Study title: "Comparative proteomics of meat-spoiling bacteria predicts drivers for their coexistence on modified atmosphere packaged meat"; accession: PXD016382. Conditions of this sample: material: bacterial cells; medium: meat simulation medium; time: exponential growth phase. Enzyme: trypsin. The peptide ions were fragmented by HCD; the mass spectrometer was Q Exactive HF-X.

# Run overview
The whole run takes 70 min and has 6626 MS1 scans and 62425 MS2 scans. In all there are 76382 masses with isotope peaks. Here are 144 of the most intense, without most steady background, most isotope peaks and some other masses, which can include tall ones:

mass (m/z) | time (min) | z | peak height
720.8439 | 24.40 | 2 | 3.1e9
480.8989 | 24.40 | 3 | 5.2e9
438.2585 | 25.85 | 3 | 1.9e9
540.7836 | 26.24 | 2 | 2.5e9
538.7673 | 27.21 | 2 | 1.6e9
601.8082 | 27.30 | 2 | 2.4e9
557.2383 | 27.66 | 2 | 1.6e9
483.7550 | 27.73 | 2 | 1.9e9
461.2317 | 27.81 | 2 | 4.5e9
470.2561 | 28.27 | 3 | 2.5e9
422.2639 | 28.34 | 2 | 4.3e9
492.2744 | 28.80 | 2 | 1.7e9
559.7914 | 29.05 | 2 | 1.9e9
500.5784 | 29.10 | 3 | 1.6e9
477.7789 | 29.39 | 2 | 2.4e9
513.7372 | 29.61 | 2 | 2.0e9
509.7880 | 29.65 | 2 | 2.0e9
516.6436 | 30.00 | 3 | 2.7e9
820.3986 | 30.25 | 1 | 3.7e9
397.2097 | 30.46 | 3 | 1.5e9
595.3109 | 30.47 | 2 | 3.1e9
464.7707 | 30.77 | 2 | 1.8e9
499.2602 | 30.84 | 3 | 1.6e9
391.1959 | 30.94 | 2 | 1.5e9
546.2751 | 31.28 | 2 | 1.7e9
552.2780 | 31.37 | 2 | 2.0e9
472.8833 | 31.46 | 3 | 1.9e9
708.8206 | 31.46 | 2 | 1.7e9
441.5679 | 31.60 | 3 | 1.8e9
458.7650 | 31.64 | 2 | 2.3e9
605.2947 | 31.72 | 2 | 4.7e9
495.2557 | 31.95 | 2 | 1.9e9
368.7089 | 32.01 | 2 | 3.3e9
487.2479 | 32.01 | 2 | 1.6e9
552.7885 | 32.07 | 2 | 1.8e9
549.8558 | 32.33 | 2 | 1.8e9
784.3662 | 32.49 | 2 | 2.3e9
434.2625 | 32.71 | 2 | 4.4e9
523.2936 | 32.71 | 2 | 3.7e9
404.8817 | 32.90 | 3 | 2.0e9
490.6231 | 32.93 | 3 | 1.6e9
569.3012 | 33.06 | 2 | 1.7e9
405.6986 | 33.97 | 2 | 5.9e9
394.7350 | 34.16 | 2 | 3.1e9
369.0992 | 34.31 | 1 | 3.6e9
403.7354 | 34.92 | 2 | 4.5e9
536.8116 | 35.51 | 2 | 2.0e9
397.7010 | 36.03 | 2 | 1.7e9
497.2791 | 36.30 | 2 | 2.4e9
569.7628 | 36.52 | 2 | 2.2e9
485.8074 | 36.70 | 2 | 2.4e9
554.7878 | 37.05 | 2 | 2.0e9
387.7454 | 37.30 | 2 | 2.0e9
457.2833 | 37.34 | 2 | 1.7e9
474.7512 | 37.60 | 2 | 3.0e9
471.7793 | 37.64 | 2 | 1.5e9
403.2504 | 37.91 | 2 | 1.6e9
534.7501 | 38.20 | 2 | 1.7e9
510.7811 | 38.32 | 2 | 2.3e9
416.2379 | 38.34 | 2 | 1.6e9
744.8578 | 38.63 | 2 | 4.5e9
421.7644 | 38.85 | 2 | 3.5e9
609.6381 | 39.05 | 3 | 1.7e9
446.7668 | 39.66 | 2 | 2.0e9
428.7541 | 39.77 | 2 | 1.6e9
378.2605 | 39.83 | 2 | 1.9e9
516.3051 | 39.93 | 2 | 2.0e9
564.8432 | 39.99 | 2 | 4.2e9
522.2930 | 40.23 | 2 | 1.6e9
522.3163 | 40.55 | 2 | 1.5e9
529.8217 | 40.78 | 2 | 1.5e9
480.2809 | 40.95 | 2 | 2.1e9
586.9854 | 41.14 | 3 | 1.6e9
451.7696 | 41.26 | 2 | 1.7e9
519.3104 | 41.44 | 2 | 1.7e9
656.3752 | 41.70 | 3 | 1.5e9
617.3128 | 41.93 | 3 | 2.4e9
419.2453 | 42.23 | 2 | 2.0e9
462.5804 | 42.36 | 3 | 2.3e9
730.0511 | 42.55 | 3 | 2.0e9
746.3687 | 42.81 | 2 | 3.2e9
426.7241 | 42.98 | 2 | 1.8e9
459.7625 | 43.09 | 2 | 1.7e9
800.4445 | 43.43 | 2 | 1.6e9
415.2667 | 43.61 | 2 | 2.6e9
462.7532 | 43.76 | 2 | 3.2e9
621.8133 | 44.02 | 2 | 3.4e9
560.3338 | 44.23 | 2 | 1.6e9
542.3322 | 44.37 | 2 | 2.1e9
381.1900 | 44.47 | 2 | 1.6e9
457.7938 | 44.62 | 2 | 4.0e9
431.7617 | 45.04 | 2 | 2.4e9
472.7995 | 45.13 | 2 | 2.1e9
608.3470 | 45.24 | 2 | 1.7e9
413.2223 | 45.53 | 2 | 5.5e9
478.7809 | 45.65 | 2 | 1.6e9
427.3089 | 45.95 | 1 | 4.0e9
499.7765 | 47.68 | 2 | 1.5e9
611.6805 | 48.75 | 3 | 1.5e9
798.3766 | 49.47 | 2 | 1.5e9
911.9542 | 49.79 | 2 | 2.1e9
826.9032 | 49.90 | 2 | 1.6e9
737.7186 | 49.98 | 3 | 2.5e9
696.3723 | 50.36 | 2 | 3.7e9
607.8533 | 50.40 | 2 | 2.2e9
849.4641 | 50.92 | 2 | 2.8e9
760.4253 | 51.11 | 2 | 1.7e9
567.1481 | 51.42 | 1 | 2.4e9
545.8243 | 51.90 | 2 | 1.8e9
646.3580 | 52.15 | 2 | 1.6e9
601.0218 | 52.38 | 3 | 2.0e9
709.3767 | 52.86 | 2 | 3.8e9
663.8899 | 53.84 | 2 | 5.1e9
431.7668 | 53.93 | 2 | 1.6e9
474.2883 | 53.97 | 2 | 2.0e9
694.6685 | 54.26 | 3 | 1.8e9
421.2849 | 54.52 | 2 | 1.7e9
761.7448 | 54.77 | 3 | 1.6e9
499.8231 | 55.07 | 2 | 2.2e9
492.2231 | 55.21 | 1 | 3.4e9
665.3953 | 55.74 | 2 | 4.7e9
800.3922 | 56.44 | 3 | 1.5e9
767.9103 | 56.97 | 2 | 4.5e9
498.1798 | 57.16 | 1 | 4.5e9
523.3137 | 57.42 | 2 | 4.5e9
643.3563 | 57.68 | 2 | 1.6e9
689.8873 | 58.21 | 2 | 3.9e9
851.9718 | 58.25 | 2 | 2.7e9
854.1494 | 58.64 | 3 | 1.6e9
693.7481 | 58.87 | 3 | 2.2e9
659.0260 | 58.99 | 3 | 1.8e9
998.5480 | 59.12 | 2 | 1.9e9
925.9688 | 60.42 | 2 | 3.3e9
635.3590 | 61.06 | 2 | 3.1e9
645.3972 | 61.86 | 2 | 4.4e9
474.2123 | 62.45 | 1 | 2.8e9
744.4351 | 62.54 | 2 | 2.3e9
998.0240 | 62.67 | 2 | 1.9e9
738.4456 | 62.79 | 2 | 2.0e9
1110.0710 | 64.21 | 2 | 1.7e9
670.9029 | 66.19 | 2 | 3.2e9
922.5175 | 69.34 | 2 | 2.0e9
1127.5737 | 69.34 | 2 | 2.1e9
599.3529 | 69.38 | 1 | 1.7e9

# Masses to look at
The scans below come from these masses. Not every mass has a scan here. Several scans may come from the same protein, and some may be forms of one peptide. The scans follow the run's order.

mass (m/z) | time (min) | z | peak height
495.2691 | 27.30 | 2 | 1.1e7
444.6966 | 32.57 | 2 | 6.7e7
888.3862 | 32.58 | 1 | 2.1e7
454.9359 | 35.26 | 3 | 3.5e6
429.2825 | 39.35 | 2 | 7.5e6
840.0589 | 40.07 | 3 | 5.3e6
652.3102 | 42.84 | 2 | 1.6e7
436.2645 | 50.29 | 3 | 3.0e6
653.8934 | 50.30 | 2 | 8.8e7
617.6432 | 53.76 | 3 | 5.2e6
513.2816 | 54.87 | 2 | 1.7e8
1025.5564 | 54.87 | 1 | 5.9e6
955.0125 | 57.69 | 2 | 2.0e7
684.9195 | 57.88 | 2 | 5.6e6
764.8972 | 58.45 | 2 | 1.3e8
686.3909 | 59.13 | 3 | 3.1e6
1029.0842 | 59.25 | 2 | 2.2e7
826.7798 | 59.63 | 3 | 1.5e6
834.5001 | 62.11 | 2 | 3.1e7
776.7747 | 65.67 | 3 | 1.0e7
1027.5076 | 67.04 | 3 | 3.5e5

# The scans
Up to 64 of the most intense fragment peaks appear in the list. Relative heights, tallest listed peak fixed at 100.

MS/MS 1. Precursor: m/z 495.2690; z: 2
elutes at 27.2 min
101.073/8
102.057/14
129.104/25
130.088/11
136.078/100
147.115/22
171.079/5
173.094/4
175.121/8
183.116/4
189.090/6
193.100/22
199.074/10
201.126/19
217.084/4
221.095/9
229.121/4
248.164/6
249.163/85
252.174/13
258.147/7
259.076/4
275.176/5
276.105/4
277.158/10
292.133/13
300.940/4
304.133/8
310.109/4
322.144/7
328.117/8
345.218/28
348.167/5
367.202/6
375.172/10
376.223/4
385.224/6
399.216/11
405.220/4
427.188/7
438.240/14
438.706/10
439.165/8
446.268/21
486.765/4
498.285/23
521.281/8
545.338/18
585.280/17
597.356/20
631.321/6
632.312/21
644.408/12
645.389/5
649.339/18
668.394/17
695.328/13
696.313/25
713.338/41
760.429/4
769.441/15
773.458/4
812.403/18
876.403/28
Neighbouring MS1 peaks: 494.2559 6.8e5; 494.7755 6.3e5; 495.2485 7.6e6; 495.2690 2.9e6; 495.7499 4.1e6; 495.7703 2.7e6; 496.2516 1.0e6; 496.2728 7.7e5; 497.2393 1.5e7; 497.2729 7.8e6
Top hit: ESEVVTPTK (confident)
Source protein: Lipoprotein (RAK27_14845, A0AAW9JWE3)
Fragment annotation:
345.218 → y3
129.104 → y1-18
147.115 → y1
446.268 → y4
545.338 → y5
102.057 → a1
644.408 → y6
130.088 → y1-17
199.074 → b2-18
328.117 → b3-18
427.188 → b4-18
248.164 → y2
189.090 → a2
217.084 → b2
773.458 → y7
Probably co-isolated: LYQM[Oxidation]YQK (2+, m/z 495.25): y2 275.176, b2 277.158, b3 405.220, y3 438.240, y4 585.280, y5 713.338, y6 876.403

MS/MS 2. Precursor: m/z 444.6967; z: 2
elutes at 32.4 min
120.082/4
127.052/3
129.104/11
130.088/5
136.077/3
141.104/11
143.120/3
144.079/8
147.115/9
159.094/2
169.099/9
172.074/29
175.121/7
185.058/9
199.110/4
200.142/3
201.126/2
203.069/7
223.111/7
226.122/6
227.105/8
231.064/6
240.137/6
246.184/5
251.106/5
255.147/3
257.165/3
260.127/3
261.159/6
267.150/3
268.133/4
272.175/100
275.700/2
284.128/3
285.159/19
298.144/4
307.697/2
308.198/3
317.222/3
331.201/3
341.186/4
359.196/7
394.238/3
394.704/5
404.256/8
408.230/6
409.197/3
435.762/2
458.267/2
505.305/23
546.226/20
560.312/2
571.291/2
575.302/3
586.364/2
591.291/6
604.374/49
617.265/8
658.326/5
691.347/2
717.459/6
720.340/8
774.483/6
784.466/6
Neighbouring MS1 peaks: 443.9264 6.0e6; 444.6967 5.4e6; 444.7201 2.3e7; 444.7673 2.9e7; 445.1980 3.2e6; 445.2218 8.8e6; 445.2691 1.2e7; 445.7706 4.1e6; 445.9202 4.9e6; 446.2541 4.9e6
Top hit: DDSYFNK (fairly confident)
Source protein: Antibiotic biosynthesis monooxygenase (RAK27_07345, A0AAW9K525)
Fragment annotation:
129.104 → y1-18
147.115 → y1
203.069 → a2
408.230 → y3
231.064 → b2
261.159 → y2
658.326 → y5
130.088 → y1-17
120.082 → imm(F)
136.077 → imm(Y)
571.291 → y4
Probably co-isolated: NGIVTSAVK (2+, m/z 444.77): b2 172.074, y2 246.184, b3 285.159, y3 317.222, y4 404.256, y5 505.305, y6 604.374, y7 717.459, y8 774.483

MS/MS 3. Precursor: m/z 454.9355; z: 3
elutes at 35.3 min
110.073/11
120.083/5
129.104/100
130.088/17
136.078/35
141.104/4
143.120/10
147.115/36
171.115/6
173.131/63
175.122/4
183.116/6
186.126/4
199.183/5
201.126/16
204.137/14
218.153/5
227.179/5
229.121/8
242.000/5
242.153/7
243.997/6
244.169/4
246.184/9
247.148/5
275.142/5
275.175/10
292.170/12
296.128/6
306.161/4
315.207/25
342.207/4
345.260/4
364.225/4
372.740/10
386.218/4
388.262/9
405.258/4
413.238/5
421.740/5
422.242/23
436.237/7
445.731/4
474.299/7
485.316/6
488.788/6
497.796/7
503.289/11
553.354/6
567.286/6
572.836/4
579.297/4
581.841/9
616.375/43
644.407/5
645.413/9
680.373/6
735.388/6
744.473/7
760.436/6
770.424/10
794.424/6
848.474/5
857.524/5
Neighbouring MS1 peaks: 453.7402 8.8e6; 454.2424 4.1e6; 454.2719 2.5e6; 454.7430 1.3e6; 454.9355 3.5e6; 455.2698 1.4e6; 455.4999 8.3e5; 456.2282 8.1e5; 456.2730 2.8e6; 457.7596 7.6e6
Top hit: SIPAHTTAVGIPAK (confident)
Source protein: Serine acetyltransferase (epsC, A0AAW9JW52)
Fragment annotation:
129.104 → y1-18
173.131 → a2
147.115 → y1
315.207 → y3
130.088 → y1-17
201.126 → b2
110.073 → imm(H)
581.841 → y12^2+
497.796 → y10^2+
488.788 → y10-18^2+
485.316 → y5
183.116 → b2-18
857.524 → y9
218.153 → y2
572.836 → y12-18^2+
579.297 → int(PAHTTA)
306.161 → int(PAH)

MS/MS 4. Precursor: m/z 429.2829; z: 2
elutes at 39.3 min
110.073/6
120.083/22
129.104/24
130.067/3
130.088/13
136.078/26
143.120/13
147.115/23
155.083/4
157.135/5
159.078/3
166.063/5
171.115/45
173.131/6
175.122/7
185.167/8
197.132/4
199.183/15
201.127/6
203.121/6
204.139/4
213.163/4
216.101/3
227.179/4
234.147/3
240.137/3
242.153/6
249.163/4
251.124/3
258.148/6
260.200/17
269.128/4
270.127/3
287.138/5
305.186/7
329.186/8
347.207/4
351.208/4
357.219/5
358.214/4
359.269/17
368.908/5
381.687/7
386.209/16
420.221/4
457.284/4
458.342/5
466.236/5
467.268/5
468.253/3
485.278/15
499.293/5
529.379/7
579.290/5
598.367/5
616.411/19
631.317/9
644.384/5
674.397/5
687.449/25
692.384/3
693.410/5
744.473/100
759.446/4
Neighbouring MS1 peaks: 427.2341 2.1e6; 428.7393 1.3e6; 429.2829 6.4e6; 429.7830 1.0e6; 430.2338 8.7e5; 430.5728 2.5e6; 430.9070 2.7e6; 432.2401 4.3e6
Top hit: IGASAVVLK (confident)
Source protein: Serine acetyltransferase (epsC, A0AAW9JW52)
Fragment annotation:
744.473 → y8
171.115 → b2
687.449 → y7
129.104 → y1-18
147.115 → y1
616.411 → y6
359.269 → y3
260.200 → y2
143.120 → a2
130.088 → y1-17
185.167 → int(VL-28)
329.186 → b4
529.379 → y5
258.148 → int(SAV)
242.153 → b3
357.219 → int(SAVV)
499.293 → b6
287.138 → int(GASA)
458.342 → y4
598.367 → b7
213.163 → int(VL)
159.078 → int(AS)
216.101 → int(GAS)
240.137 → int(SAV-18)

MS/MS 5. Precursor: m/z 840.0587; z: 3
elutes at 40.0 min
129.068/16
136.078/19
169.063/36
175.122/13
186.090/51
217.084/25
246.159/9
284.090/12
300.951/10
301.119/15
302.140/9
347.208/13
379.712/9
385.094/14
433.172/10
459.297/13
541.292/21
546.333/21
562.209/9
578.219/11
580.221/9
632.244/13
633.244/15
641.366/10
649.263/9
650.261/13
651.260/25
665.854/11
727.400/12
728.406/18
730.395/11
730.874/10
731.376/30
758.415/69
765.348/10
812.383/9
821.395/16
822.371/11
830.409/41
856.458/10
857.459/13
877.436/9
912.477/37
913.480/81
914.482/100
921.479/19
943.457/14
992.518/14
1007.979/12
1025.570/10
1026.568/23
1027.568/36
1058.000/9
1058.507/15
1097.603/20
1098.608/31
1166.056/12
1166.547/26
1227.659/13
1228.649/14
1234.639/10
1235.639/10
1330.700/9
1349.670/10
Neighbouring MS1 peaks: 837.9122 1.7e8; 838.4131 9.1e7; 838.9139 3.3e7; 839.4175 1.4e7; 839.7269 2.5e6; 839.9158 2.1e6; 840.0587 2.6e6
Top hit: GQDTTEMIQYDGNAAYPDSPSKK at M+2 (fairly confident)
Source protein: Lipoprotein (RAK27_14845, A0AAW9JWE3)
Fragment annotation:
758.415 → y7
186.090 → b2
169.063 → b2-17
546.333 → y5
921.479 → y8
136.078 → imm(Y)
1058.507 → y19^2+ M+1
301.119 → b3
992.518 → y9
459.297 → y4
284.090 → b3-17
379.712 → y7^2+
812.383 → y15-17^2+
877.436 → y16^2+
1058.000 → y19^2+

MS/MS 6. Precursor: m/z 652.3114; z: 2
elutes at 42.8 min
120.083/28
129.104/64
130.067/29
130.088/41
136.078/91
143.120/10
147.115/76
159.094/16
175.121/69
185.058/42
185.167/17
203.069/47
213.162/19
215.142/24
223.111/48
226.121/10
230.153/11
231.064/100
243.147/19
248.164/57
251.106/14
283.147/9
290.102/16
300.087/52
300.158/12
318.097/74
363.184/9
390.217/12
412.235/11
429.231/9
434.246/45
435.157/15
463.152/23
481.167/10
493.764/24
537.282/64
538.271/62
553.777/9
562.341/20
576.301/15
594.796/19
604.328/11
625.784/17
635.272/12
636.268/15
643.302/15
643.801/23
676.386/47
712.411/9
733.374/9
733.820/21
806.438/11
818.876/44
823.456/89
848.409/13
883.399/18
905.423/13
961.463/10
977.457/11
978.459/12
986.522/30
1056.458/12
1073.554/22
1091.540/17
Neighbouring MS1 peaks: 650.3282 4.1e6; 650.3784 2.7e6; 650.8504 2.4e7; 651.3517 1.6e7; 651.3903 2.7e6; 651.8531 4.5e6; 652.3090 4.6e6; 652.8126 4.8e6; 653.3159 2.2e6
Relative to scan 2, this peptide measures about 415.23 Da heavier. Recurring here: that scan's b2 and y1. Moved by the same mass: scan 2's y2 to 676.386 (y5 here), y3 to 823.456 (y6 here), y4 to 986.522 (y7 here), y5 to 1073.554 (y8 here).
Top hit: DDSYFNKWTK (confident)
Source protein: Antibiotic biosynthesis monooxygenase (RAK27_07345, A0AAW9K525)
Fragment annotation:
231.064 → b2
136.078 → imm(Y)
823.456 → y6
147.115 → y1
318.097 → b3
129.104 → y1-18
537.282 → y8^2+
248.164 → y2
300.087 → b3-18
223.111 → int(SY-28)
203.069 → a2
676.386 → y5
434.246 → y3
130.088 → y1-17
986.522 → y7
120.083 → imm(F)
493.764 → y7^2+
643.801 → prec-17^2+
463.152 → b4-18
1073.554 → y8
562.341 → y4
243.147 → int(NK)
594.796 → y9^2+
290.102 → a3
159.094 → imm(W)
576.301 → int(FNKW)
643.302 → prec-18^2+
251.106 → int(SY)
390.217 → int(FNK)
1056.458 → b8
230.153 → y2-18
412.235 → y6^2+
806.438 → y6-17
481.167 → b4
429.231 → int(NKW)

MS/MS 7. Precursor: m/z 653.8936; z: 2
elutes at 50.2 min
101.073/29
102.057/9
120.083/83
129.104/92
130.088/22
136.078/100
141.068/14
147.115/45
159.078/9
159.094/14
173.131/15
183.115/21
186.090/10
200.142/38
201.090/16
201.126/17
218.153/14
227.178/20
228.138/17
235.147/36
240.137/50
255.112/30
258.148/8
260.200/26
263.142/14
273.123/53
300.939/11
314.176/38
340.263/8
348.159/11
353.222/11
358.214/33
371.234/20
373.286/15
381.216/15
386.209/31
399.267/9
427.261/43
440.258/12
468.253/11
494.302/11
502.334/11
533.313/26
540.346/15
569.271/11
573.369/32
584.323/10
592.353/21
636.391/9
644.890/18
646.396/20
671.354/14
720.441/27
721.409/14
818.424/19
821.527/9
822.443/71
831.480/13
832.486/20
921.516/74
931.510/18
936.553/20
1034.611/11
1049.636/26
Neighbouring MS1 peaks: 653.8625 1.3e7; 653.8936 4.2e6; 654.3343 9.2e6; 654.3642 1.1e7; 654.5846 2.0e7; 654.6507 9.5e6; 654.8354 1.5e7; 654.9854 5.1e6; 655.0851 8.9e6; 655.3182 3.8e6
Top hit: EKLDTLLLYAK (confident)
Source protein: Universal stress protein (RAK27_17375, A0AAW9K0Q5)
Fragment annotation:
136.078 → imm(Y)
129.104 → y1-18
240.137 → b2-18
147.115 → y1
200.142 → y2-18
1049.636 → y9
130.088 → y1-17
371.234 → b3
936.553 → y8
644.890 → prec-18^2+
201.126 → y2-17
381.216 → y3
218.153 → y2
494.302 → y4
353.222 → b3-18
468.253 → b4-18
821.527 → y7
102.057 → a1
340.263 → int(LLL)
258.148 → b2
Probably co-isolated: GTNIVTEGFQLK (2+, m/z 653.86): b2 159.078, y2 260.200, b3 273.123, b4 386.209, y5 592.353, y7 822.443, y8 921.516

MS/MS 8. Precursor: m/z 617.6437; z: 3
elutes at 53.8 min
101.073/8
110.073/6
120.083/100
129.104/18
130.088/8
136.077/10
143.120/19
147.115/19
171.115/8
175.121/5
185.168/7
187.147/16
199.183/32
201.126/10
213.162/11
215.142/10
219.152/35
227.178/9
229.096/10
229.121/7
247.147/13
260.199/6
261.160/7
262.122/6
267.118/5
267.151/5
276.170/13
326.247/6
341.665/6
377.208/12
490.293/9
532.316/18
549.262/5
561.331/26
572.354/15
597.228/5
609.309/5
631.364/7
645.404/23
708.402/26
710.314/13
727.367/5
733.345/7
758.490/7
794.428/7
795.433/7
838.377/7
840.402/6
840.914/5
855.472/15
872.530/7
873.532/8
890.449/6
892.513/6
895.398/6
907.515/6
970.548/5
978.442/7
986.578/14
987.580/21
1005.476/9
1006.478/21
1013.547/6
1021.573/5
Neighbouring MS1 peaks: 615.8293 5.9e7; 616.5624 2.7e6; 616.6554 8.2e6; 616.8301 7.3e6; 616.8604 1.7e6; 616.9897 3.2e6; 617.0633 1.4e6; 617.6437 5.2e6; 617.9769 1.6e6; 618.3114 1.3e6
Top hit: DGTEHGIQGTFFALTEK (confident)
Source protein: Uncharacterized protein (RAK27_10170, A0AAW9JRC7)
Fragment annotation:
120.083 → imm(F)
708.402 → y6
561.331 → y5
147.115 → y1
129.104 → y1-18
855.472 → y7
710.314 → b7
377.208 → y3
490.293 → y4
130.088 → y1-17
101.073 → imm(Q)
838.377 → b8
978.442 → b10-18
110.073 → imm(H)
1013.547 → y9
895.398 → b9
597.228 → b6
Probably co-isolated: VFNNLISNALK (2+, m/z 616.86): b2 247.147, y2 260.199, y5 532.316, y6 645.404, y7 758.490, y8 872.530, y9 986.578

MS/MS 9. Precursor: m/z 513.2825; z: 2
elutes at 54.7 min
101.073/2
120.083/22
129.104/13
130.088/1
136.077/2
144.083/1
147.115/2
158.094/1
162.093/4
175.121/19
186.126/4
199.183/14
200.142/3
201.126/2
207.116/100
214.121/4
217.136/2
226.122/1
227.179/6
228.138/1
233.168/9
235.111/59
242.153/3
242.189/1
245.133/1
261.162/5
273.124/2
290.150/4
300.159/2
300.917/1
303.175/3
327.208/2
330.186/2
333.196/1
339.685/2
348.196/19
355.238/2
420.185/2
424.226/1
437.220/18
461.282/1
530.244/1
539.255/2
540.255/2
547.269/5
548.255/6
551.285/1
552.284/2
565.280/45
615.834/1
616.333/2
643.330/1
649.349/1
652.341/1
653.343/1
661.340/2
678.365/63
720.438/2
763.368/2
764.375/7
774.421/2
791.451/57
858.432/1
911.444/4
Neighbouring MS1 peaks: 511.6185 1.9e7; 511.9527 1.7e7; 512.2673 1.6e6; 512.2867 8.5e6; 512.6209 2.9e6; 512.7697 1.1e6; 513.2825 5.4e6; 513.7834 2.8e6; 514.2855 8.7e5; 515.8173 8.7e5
Top hit: SFLLQFDR (confident)
Source protein: Antibiotic biosynthesis monooxygenase (RAK27_07345, A0AAW9K525)
Fragment annotation:
207.116 → a2
678.365 → y5
235.111 → b2
791.451 → y6
565.280 → y4
120.083 → imm(F)
175.121 → y1
348.196 → b3
437.220 → y3
199.183 → int(LL-28)
233.168 → int(FL-28)
548.255 → y4-17
227.179 → int(LL)
547.269 → y4-18
261.162 → int(FL)
290.150 → y2
242.153 → int(LQ)
355.238 → int(LLQ)
101.073 → imm(Q)
339.685 → y5^2+
273.124 → y2-17
330.186 → b3-18
774.421 → y6-17
661.340 → y5-17
461.282 → b4
158.094 → y1-17

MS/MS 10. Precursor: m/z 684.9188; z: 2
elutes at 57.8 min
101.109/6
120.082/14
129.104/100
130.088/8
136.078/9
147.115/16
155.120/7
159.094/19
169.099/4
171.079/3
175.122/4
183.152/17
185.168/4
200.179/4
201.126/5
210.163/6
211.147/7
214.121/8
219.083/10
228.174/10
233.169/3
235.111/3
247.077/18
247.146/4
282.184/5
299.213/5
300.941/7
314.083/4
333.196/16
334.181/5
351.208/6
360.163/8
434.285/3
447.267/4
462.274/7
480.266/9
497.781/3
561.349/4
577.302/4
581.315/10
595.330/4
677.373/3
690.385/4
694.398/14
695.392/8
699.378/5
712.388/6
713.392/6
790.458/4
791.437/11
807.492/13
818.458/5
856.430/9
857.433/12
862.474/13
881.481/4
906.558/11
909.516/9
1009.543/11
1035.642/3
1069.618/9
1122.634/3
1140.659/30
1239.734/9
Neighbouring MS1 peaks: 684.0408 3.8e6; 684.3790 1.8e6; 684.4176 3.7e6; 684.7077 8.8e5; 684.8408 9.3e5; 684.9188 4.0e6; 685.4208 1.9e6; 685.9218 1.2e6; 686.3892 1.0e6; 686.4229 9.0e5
Top hit: KVAYVILTFWK at M+1 (confident)
Source protein: Antibiotic biosynthesis monooxygenase (RAK27_07345, A0AAW9K525)
Fragment annotation:
129.104 → y1-18
1140.659 → y9
159.094 → imm(W)
147.115 → y1
333.196 → y2
694.398 → y5
120.082 → imm(F)
807.492 → y6
906.558 → y7
581.315 → y4
228.174 → b2
1239.734 → y10
136.078 → imm(Y)
1069.618 → y8
480.266 → y3
130.088 → y1-17
211.147 → b2-17
462.274 → b4
101.109 → a1
210.163 → b2-18
334.181 → int(VAY)
299.213 → b3
282.184 → b3-17
447.267 → int(AYVI)
561.349 → b5
200.179 → a2
790.458 → y6-17
677.373 → y5-17
434.285 → a4
1122.634 → y9-18
235.111 → int(AY)
1035.642 → b9

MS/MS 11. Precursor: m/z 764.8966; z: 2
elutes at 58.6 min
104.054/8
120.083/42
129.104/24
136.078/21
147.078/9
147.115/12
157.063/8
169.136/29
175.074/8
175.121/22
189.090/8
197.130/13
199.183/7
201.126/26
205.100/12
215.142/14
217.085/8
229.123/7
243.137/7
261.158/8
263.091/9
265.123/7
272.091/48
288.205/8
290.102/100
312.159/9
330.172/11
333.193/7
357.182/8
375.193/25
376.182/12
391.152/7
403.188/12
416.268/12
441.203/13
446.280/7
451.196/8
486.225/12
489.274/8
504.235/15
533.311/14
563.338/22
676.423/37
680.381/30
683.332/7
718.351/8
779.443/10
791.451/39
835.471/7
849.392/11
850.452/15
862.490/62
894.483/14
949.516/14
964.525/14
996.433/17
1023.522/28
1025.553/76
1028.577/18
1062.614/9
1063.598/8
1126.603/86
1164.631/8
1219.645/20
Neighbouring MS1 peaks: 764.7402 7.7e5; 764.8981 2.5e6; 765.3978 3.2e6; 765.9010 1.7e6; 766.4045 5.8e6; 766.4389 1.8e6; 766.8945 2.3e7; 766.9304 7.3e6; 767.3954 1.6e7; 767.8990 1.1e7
Top hit: SSDITYADIFQLR (confident)
Source protein: Antibiotic biosynthesis monooxygenase (RAK27_07345, A0AAW9K525)
Fragment annotation:
290.102 → b3
1126.603 → y9
1025.553 → y8
862.490 → y7
272.091 → b3-18
120.083 → imm(F)
791.451 → y6
676.423 → y5
201.126 → int(DI-28)
375.193 → a4
563.338 → y4
175.121 → y1
136.078 → imm(Y)
504.235 → b5
215.142 → int(IT)
197.130 → int(IT-18)
416.268 → y3
403.188 → b4
486.225 → b5-18
330.172 → int(DIT)
312.159 → int(DIT-18)
147.078 → a2
288.205 → y2
157.063 → b2-18
175.074 → b2
265.123 → int(TY)
229.123 → int(DI)

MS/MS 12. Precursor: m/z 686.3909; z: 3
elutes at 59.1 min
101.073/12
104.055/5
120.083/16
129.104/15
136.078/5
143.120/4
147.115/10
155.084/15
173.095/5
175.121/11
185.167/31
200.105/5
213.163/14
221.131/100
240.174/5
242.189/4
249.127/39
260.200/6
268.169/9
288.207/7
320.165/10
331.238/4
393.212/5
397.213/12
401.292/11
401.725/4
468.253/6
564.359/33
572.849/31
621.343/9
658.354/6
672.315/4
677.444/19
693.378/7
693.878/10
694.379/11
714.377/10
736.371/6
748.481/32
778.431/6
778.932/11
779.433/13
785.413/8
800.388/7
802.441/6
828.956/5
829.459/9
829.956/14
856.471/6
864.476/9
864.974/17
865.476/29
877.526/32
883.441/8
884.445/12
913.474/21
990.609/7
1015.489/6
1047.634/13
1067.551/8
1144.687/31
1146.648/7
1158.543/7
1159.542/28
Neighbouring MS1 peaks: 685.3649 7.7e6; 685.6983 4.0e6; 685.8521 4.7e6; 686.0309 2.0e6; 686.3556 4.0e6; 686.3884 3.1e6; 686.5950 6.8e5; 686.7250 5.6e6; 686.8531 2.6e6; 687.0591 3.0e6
Top hit: IKEDLDAQPGLEALYLLR (confident)
Source protein: Antibiotic biosynthesis monooxygenase (RAK27_07345, A0AAW9K525)
Fragment annotation:
564.359 → y4
877.526 → y7
748.481 → y6
572.849 → y10^2+
1144.687 → y10
913.474 → b8
677.444 → y5
1047.634 → y9
101.073 → imm(Q)
397.213 → int(PGLE)
175.121 → y1
401.292 → y3
714.377 → b6
268.169 → int(PGL)
1067.551 → b10
785.413 → b7
990.609 → y8
288.207 → y2
468.253 → b4-18
136.078 → imm(Y)
393.212 → b7^2+
242.189 → b2
Probably co-isolated: VLGSMFDGIEFR (2+, m/z 685.85): b2 213.163, y5 621.343, y6 736.371, y7 883.441, y10 1158.543

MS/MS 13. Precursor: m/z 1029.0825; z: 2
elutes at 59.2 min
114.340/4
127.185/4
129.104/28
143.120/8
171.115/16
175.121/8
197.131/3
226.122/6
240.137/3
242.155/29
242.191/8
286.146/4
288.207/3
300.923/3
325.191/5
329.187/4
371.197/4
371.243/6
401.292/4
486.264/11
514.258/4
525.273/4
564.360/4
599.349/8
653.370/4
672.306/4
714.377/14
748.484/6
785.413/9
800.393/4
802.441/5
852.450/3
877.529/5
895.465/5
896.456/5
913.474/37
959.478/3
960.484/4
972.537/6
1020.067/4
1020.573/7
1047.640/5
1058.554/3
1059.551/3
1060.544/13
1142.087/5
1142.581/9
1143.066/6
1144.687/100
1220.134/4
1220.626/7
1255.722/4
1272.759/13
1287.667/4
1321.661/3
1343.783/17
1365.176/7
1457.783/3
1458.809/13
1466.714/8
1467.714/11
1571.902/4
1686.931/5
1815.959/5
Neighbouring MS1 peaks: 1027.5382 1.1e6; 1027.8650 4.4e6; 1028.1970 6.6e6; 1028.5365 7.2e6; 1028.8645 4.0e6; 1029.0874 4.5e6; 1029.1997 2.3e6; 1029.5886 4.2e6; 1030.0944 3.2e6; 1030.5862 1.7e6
Same neutral mass as scan 12, in a different charge state and at about the same time. Shared peaks include scan 12's y1, y2, y3, y4, y6, y7, y9 and y10.
Top hit: IKEDLDAQPGLEALYLLR (confident)
Source protein: Antibiotic biosynthesis monooxygenase (RAK27_07345, A0AAW9K525)
Fragment annotation:
1144.687 → y10
913.474 → b8
1343.783 → y12
171.115 → int(GL)
714.377 → b6
1458.809 → y13
1272.759 → y11
486.264 → b4
785.413 → b7
175.121 → y1
599.349 → b5
242.191 → b2
143.120 → int(GL-28)
1020.573 → prec-17^2+
972.537 → y17^2+
226.122 → int(QP)
748.484 → y6
877.529 → y7
1686.931 → y15
1815.959 → y16
1047.640 → y9
896.456 → b8-17
895.465 → b8-18
1571.902 → y14
371.197 → int(GLEA)
564.360 → y4
525.273 → b10-18^2+
401.292 → y3
1020.067 → prec-18^2+
1255.722 → y11-17
288.207 → y2

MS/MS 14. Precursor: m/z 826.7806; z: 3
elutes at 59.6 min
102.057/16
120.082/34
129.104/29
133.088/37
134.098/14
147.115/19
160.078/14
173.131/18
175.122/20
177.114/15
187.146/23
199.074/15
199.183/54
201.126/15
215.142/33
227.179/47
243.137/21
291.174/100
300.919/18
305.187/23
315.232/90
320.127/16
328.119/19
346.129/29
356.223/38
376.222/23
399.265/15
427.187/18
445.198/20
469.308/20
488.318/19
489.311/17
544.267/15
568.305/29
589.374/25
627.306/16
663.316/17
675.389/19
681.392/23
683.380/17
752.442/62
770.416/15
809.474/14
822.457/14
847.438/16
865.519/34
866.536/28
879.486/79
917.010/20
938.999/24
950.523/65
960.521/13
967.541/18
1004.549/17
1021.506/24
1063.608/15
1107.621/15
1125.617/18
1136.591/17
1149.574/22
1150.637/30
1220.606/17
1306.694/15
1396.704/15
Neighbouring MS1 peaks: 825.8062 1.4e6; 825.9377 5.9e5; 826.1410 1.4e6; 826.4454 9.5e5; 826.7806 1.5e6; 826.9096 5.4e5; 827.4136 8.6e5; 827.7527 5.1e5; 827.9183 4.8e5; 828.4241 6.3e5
Top hit: ESEVVTPTKNELSIAGFWLATGK at M+1 (confident)
Source protein: Lipoprotein (RAK27_14845, A0AAW9JWE3)
Fragment annotation:
879.486 → y8
950.523 → y9
120.082 → imm(F)
1150.637 → y11
129.104 → y1-18
346.129 → b3
305.187 → y3
376.222 → y4
917.010 → y17^2+
445.198 → b4
328.119 → b3-18
675.389 → y6
147.115 → y1
967.541 → y18^2+
427.187 → b4-18
489.311 → y5
683.380 → int(PTKNEL)
102.057 → a1
627.306 → b6-18
544.267 → b5
199.074 → b2-18
1063.608 → y10
1396.704 → b13-18
822.457 → y7

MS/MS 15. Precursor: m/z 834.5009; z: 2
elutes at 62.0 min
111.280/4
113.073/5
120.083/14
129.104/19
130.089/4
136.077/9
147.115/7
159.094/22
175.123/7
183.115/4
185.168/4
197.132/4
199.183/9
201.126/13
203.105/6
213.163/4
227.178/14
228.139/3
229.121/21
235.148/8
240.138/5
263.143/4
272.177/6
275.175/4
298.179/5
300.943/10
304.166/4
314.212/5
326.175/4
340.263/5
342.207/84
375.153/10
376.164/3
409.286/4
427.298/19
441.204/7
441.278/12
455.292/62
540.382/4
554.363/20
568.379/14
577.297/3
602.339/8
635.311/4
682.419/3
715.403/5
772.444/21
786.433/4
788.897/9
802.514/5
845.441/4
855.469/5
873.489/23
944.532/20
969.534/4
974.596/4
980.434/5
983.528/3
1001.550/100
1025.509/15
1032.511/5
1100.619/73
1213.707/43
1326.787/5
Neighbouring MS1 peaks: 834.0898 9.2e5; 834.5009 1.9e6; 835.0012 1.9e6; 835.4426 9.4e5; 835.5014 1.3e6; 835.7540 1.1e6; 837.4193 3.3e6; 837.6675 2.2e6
Top hit: IDLIIVGATGLNAIER (confident)
Source protein: Universal stress protein (RAK27_17375, A0AAW9K0Q5)
Fragment annotation:
1001.550 → y10
342.207 → b3
1100.619 → y11
455.292 → b4
1213.707 → y12
873.489 → y8
772.444 → y7
229.121 → b2
944.532 → y9
427.298 → a4
227.178 → int(LI)
568.379 → b5
201.126 → a2
199.183 → int(LI-28)
602.339 → y5
175.123 → y1
314.212 → a3
340.263 → int(LII)
1326.787 → y13
213.163 → int(IV)
304.166 → y2
540.382 → a5
185.168 → int(IV-28)
228.139 → int(LN)

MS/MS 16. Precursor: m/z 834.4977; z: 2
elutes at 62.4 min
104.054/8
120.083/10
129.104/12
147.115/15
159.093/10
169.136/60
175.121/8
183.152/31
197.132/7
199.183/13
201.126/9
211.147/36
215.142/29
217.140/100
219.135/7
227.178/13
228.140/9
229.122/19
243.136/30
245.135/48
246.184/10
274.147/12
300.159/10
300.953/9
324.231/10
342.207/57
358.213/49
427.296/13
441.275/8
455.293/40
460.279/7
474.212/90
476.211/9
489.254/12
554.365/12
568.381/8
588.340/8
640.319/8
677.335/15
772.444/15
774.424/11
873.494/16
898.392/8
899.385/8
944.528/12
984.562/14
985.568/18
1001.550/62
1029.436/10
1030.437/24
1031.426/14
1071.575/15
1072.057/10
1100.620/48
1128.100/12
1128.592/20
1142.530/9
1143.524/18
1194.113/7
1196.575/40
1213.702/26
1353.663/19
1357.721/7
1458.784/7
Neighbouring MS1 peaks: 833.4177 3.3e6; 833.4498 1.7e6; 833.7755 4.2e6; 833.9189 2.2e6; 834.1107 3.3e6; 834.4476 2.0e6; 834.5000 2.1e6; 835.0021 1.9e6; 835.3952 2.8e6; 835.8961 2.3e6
Same precursor as scan 15 and at about the same time. Shared peaks include scan 15's b5, y1, y7, y8, y9, y10, y11 and y12.
Top hit: IDLIIVGATGLNAIER (confident)
Source protein: Universal stress protein (RAK27_17375, A0AAW9K0Q5)
Fragment annotation:
1001.550 → y10
342.207 → b3
1100.620 → y11
455.293 → b4
1213.702 → y12
229.122 → b2
873.494 → y8
772.444 → y7
427.296 → a4
944.528 → y9
201.126 → a2
568.381 → b5
175.121 → y1

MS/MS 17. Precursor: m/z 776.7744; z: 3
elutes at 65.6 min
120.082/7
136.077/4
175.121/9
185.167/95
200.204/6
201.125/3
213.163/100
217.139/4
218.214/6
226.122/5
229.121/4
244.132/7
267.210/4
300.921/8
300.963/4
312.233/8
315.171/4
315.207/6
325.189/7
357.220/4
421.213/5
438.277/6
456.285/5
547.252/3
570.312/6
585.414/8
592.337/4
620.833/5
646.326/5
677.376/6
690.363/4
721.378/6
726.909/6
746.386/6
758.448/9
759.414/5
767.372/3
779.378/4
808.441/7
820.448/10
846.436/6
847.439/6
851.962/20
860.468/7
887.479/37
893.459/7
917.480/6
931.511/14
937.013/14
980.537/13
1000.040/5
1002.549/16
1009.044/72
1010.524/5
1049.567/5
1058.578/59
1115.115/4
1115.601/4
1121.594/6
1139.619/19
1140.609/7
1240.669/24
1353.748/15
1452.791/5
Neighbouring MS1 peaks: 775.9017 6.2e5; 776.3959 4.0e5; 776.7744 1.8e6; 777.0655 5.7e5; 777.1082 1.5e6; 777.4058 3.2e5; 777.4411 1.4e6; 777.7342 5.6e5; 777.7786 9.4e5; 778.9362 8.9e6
Top hit: VLVGSVASYVITHAAC[Carbamidomethyl]DVLVVR (confident)
Source protein: Universal stress protein (RAK27_17375, A0AAW9K0Q5)
Fragment annotation:
213.163 → b2
185.167 → a2
1009.044 → y19^2+
1058.578 → y20^2+
887.479 → y16^2+
1240.669 → y11
851.962 → y15^2+
1139.619 → y10
1002.549 → y9
1353.748 → y12
937.013 → y17^2+
931.511 → y8
980.537 → y18^2+
175.121 → y1
585.414 → y5
312.233 → b3
860.468 → y7
808.441 → y14^2+
244.132 → int(VGS)
438.277 → b5-18
570.312 → y10^2+
677.376 → y12^2+
726.909 → y13^2+
1121.594 → y10-18
226.122 → int(VGS-18)
456.285 → b5
1049.567 → y20-18^2+
1452.791 → y13
421.213 → int(VASY)
1000.040 → y19-18^2+
620.833 → y11^2+
315.171 → int(GSVA)
1115.115 → y21^2+
357.220 → int(LVGS)
136.077 → imm(Y)
Probably co-isolated: GHNLEEVLANMGMIVEGVSTTK (3+, m/z 777.07): y6 592.337, y7 721.378, b7 779.378, y8 820.448

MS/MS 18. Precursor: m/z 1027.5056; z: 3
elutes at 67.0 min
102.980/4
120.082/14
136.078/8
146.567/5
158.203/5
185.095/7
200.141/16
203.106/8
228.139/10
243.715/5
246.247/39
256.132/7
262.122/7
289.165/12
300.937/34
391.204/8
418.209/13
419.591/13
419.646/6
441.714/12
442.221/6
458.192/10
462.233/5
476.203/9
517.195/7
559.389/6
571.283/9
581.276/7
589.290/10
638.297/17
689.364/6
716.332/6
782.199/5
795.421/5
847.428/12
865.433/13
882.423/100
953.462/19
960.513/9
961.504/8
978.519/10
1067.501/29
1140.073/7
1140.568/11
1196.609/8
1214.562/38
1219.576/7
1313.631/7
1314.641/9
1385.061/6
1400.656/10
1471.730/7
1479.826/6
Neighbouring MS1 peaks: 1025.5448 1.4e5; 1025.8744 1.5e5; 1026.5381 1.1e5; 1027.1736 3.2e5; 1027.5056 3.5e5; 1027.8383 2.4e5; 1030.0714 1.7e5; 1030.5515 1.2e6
Top hit: TTASDIYLLLDESN[Deamidated]AASVFNAPFGYENR at M+1 (leaning); alternatively TTASDIYLLLDESNAASVFNAPFGYENR at M+2 (doubtful)
Source protein: Antibiotic biosynthesis monooxygenase (RAK27_07345, A0AAW9K525)
Fragment annotation under the best match:
882.423 → y7
1214.562 → y10
1067.501 → y9
953.462 → y8
638.297 → y5
120.082 → imm(F)
865.433 → b8
418.209 → y3
289.165 → y2
441.714 → y7^2+
847.428 → b8-18
1400.656 → y12
978.519 → b9
458.192 → b5-18
589.290 → b6
960.513 → b9-18
476.203 → b5
1314.641 → y11 M+1
571.283 → b6-18
136.078 → imm(Y)
203.106 → b2
1471.730 → y13
1313.631 → y11
262.122 → int(FN)
581.276 → y4
185.095 → b2-18
256.132 → b3-18

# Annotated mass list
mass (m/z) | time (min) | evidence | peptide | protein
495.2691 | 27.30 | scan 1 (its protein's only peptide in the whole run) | ESEVVTPTK | Lipoprotein (A0AAW9JWE3) (rests on one peptide)
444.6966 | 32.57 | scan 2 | DDSYFNK | Antibiotic biosynthesis monooxygenase (A0AAW9K525)
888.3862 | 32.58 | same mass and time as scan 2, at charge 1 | DDSYFNK | Antibiotic biosynthesis monooxygenase (A0AAW9K525)
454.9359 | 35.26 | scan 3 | SIPAHTTAVGIPAK | epsC
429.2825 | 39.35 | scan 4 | IGASAVVLK | epsC
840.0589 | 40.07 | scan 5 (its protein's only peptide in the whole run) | GQDTTEMIQYDGNAAYPDSPSKK at M+2 | Lipoprotein (A0AAW9JWE3) (rests on one peptide)
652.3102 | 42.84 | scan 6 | DDSYFNKWTK | Antibiotic biosynthesis monooxygenase (A0AAW9K525)
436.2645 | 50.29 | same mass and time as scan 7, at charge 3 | EKLDTLLLYAK | Universal stress protein (A0AAW9K0Q5)
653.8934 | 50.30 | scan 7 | EKLDTLLLYAK | Universal stress protein (A0AAW9K0Q5)
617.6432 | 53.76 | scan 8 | DGTEHGIQGTFFALTEK | Uncharacterized protein (A0AAW9JRC7)
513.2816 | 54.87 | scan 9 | SFLLQFDR | Antibiotic biosynthesis monooxygenase (A0AAW9K525)
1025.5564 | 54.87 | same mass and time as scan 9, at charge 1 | SFLLQFDR | Antibiotic biosynthesis monooxygenase (A0AAW9K525)
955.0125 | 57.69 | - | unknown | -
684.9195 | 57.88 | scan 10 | KVAYVILTFWK at M+1 | Antibiotic biosynthesis monooxygenase (A0AAW9K525)
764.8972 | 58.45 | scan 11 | SSDITYADIFQLR | Antibiotic biosynthesis monooxygenase (A0AAW9K525)
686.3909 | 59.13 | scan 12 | IKEDLDAQPGLEALYLLR | Antibiotic biosynthesis monooxygenase (A0AAW9K525)
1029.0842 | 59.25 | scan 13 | IKEDLDAQPGLEALYLLR | Antibiotic biosynthesis monooxygenase (A0AAW9K525)
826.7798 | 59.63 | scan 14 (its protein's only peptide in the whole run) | ESEVVTPTKNELSIAGFWLATGK at M+1 | Lipoprotein (A0AAW9JWE3) (rests on one peptide)
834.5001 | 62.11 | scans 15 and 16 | IDLIIVGATGLNAIER | Universal stress protein (A0AAW9K0Q5)
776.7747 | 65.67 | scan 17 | VLVGSVASYVITHAAC[Carbamidomethyl]DVLVVR | Universal stress protein (A0AAW9K0Q5)
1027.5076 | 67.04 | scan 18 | TTASDIYLLLDESN[Deamidated]AASVFNAPFGYENR at M+1 (uncertain) | Antibiotic biosynthesis monooxygenase (A0AAW9K525)

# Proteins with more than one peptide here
- Scans 1, 5 and 14: 3 peptides of Lipoprotein (RAK27_14845, A0AAW9JWE3). These scans cover residues 61-83 and 249-271 of its 282 residues.
- Scans 2, 6, 9, 10, 11, 12, 13 and 18: 7 peptides of Antibiotic biosynthesis monooxygenase (RAK27_07345, A0AAW9K525). These scans cover residues 34-61, 87-112, 116-136 and 154-166 of its 166 residues.
- Scans 3 and 4: 2 peptides of Serine acetyltransferase (epsC, A0AAW9JW52). These scans cover residues 142-164 of its 172 residues.
- Scans 7, 15, 16 and 17: 3 peptides of Universal stress protein (RAK27_17375, A0AAW9K0Q5). These scans cover residues 71-81 and 111-148 of its 153 residues.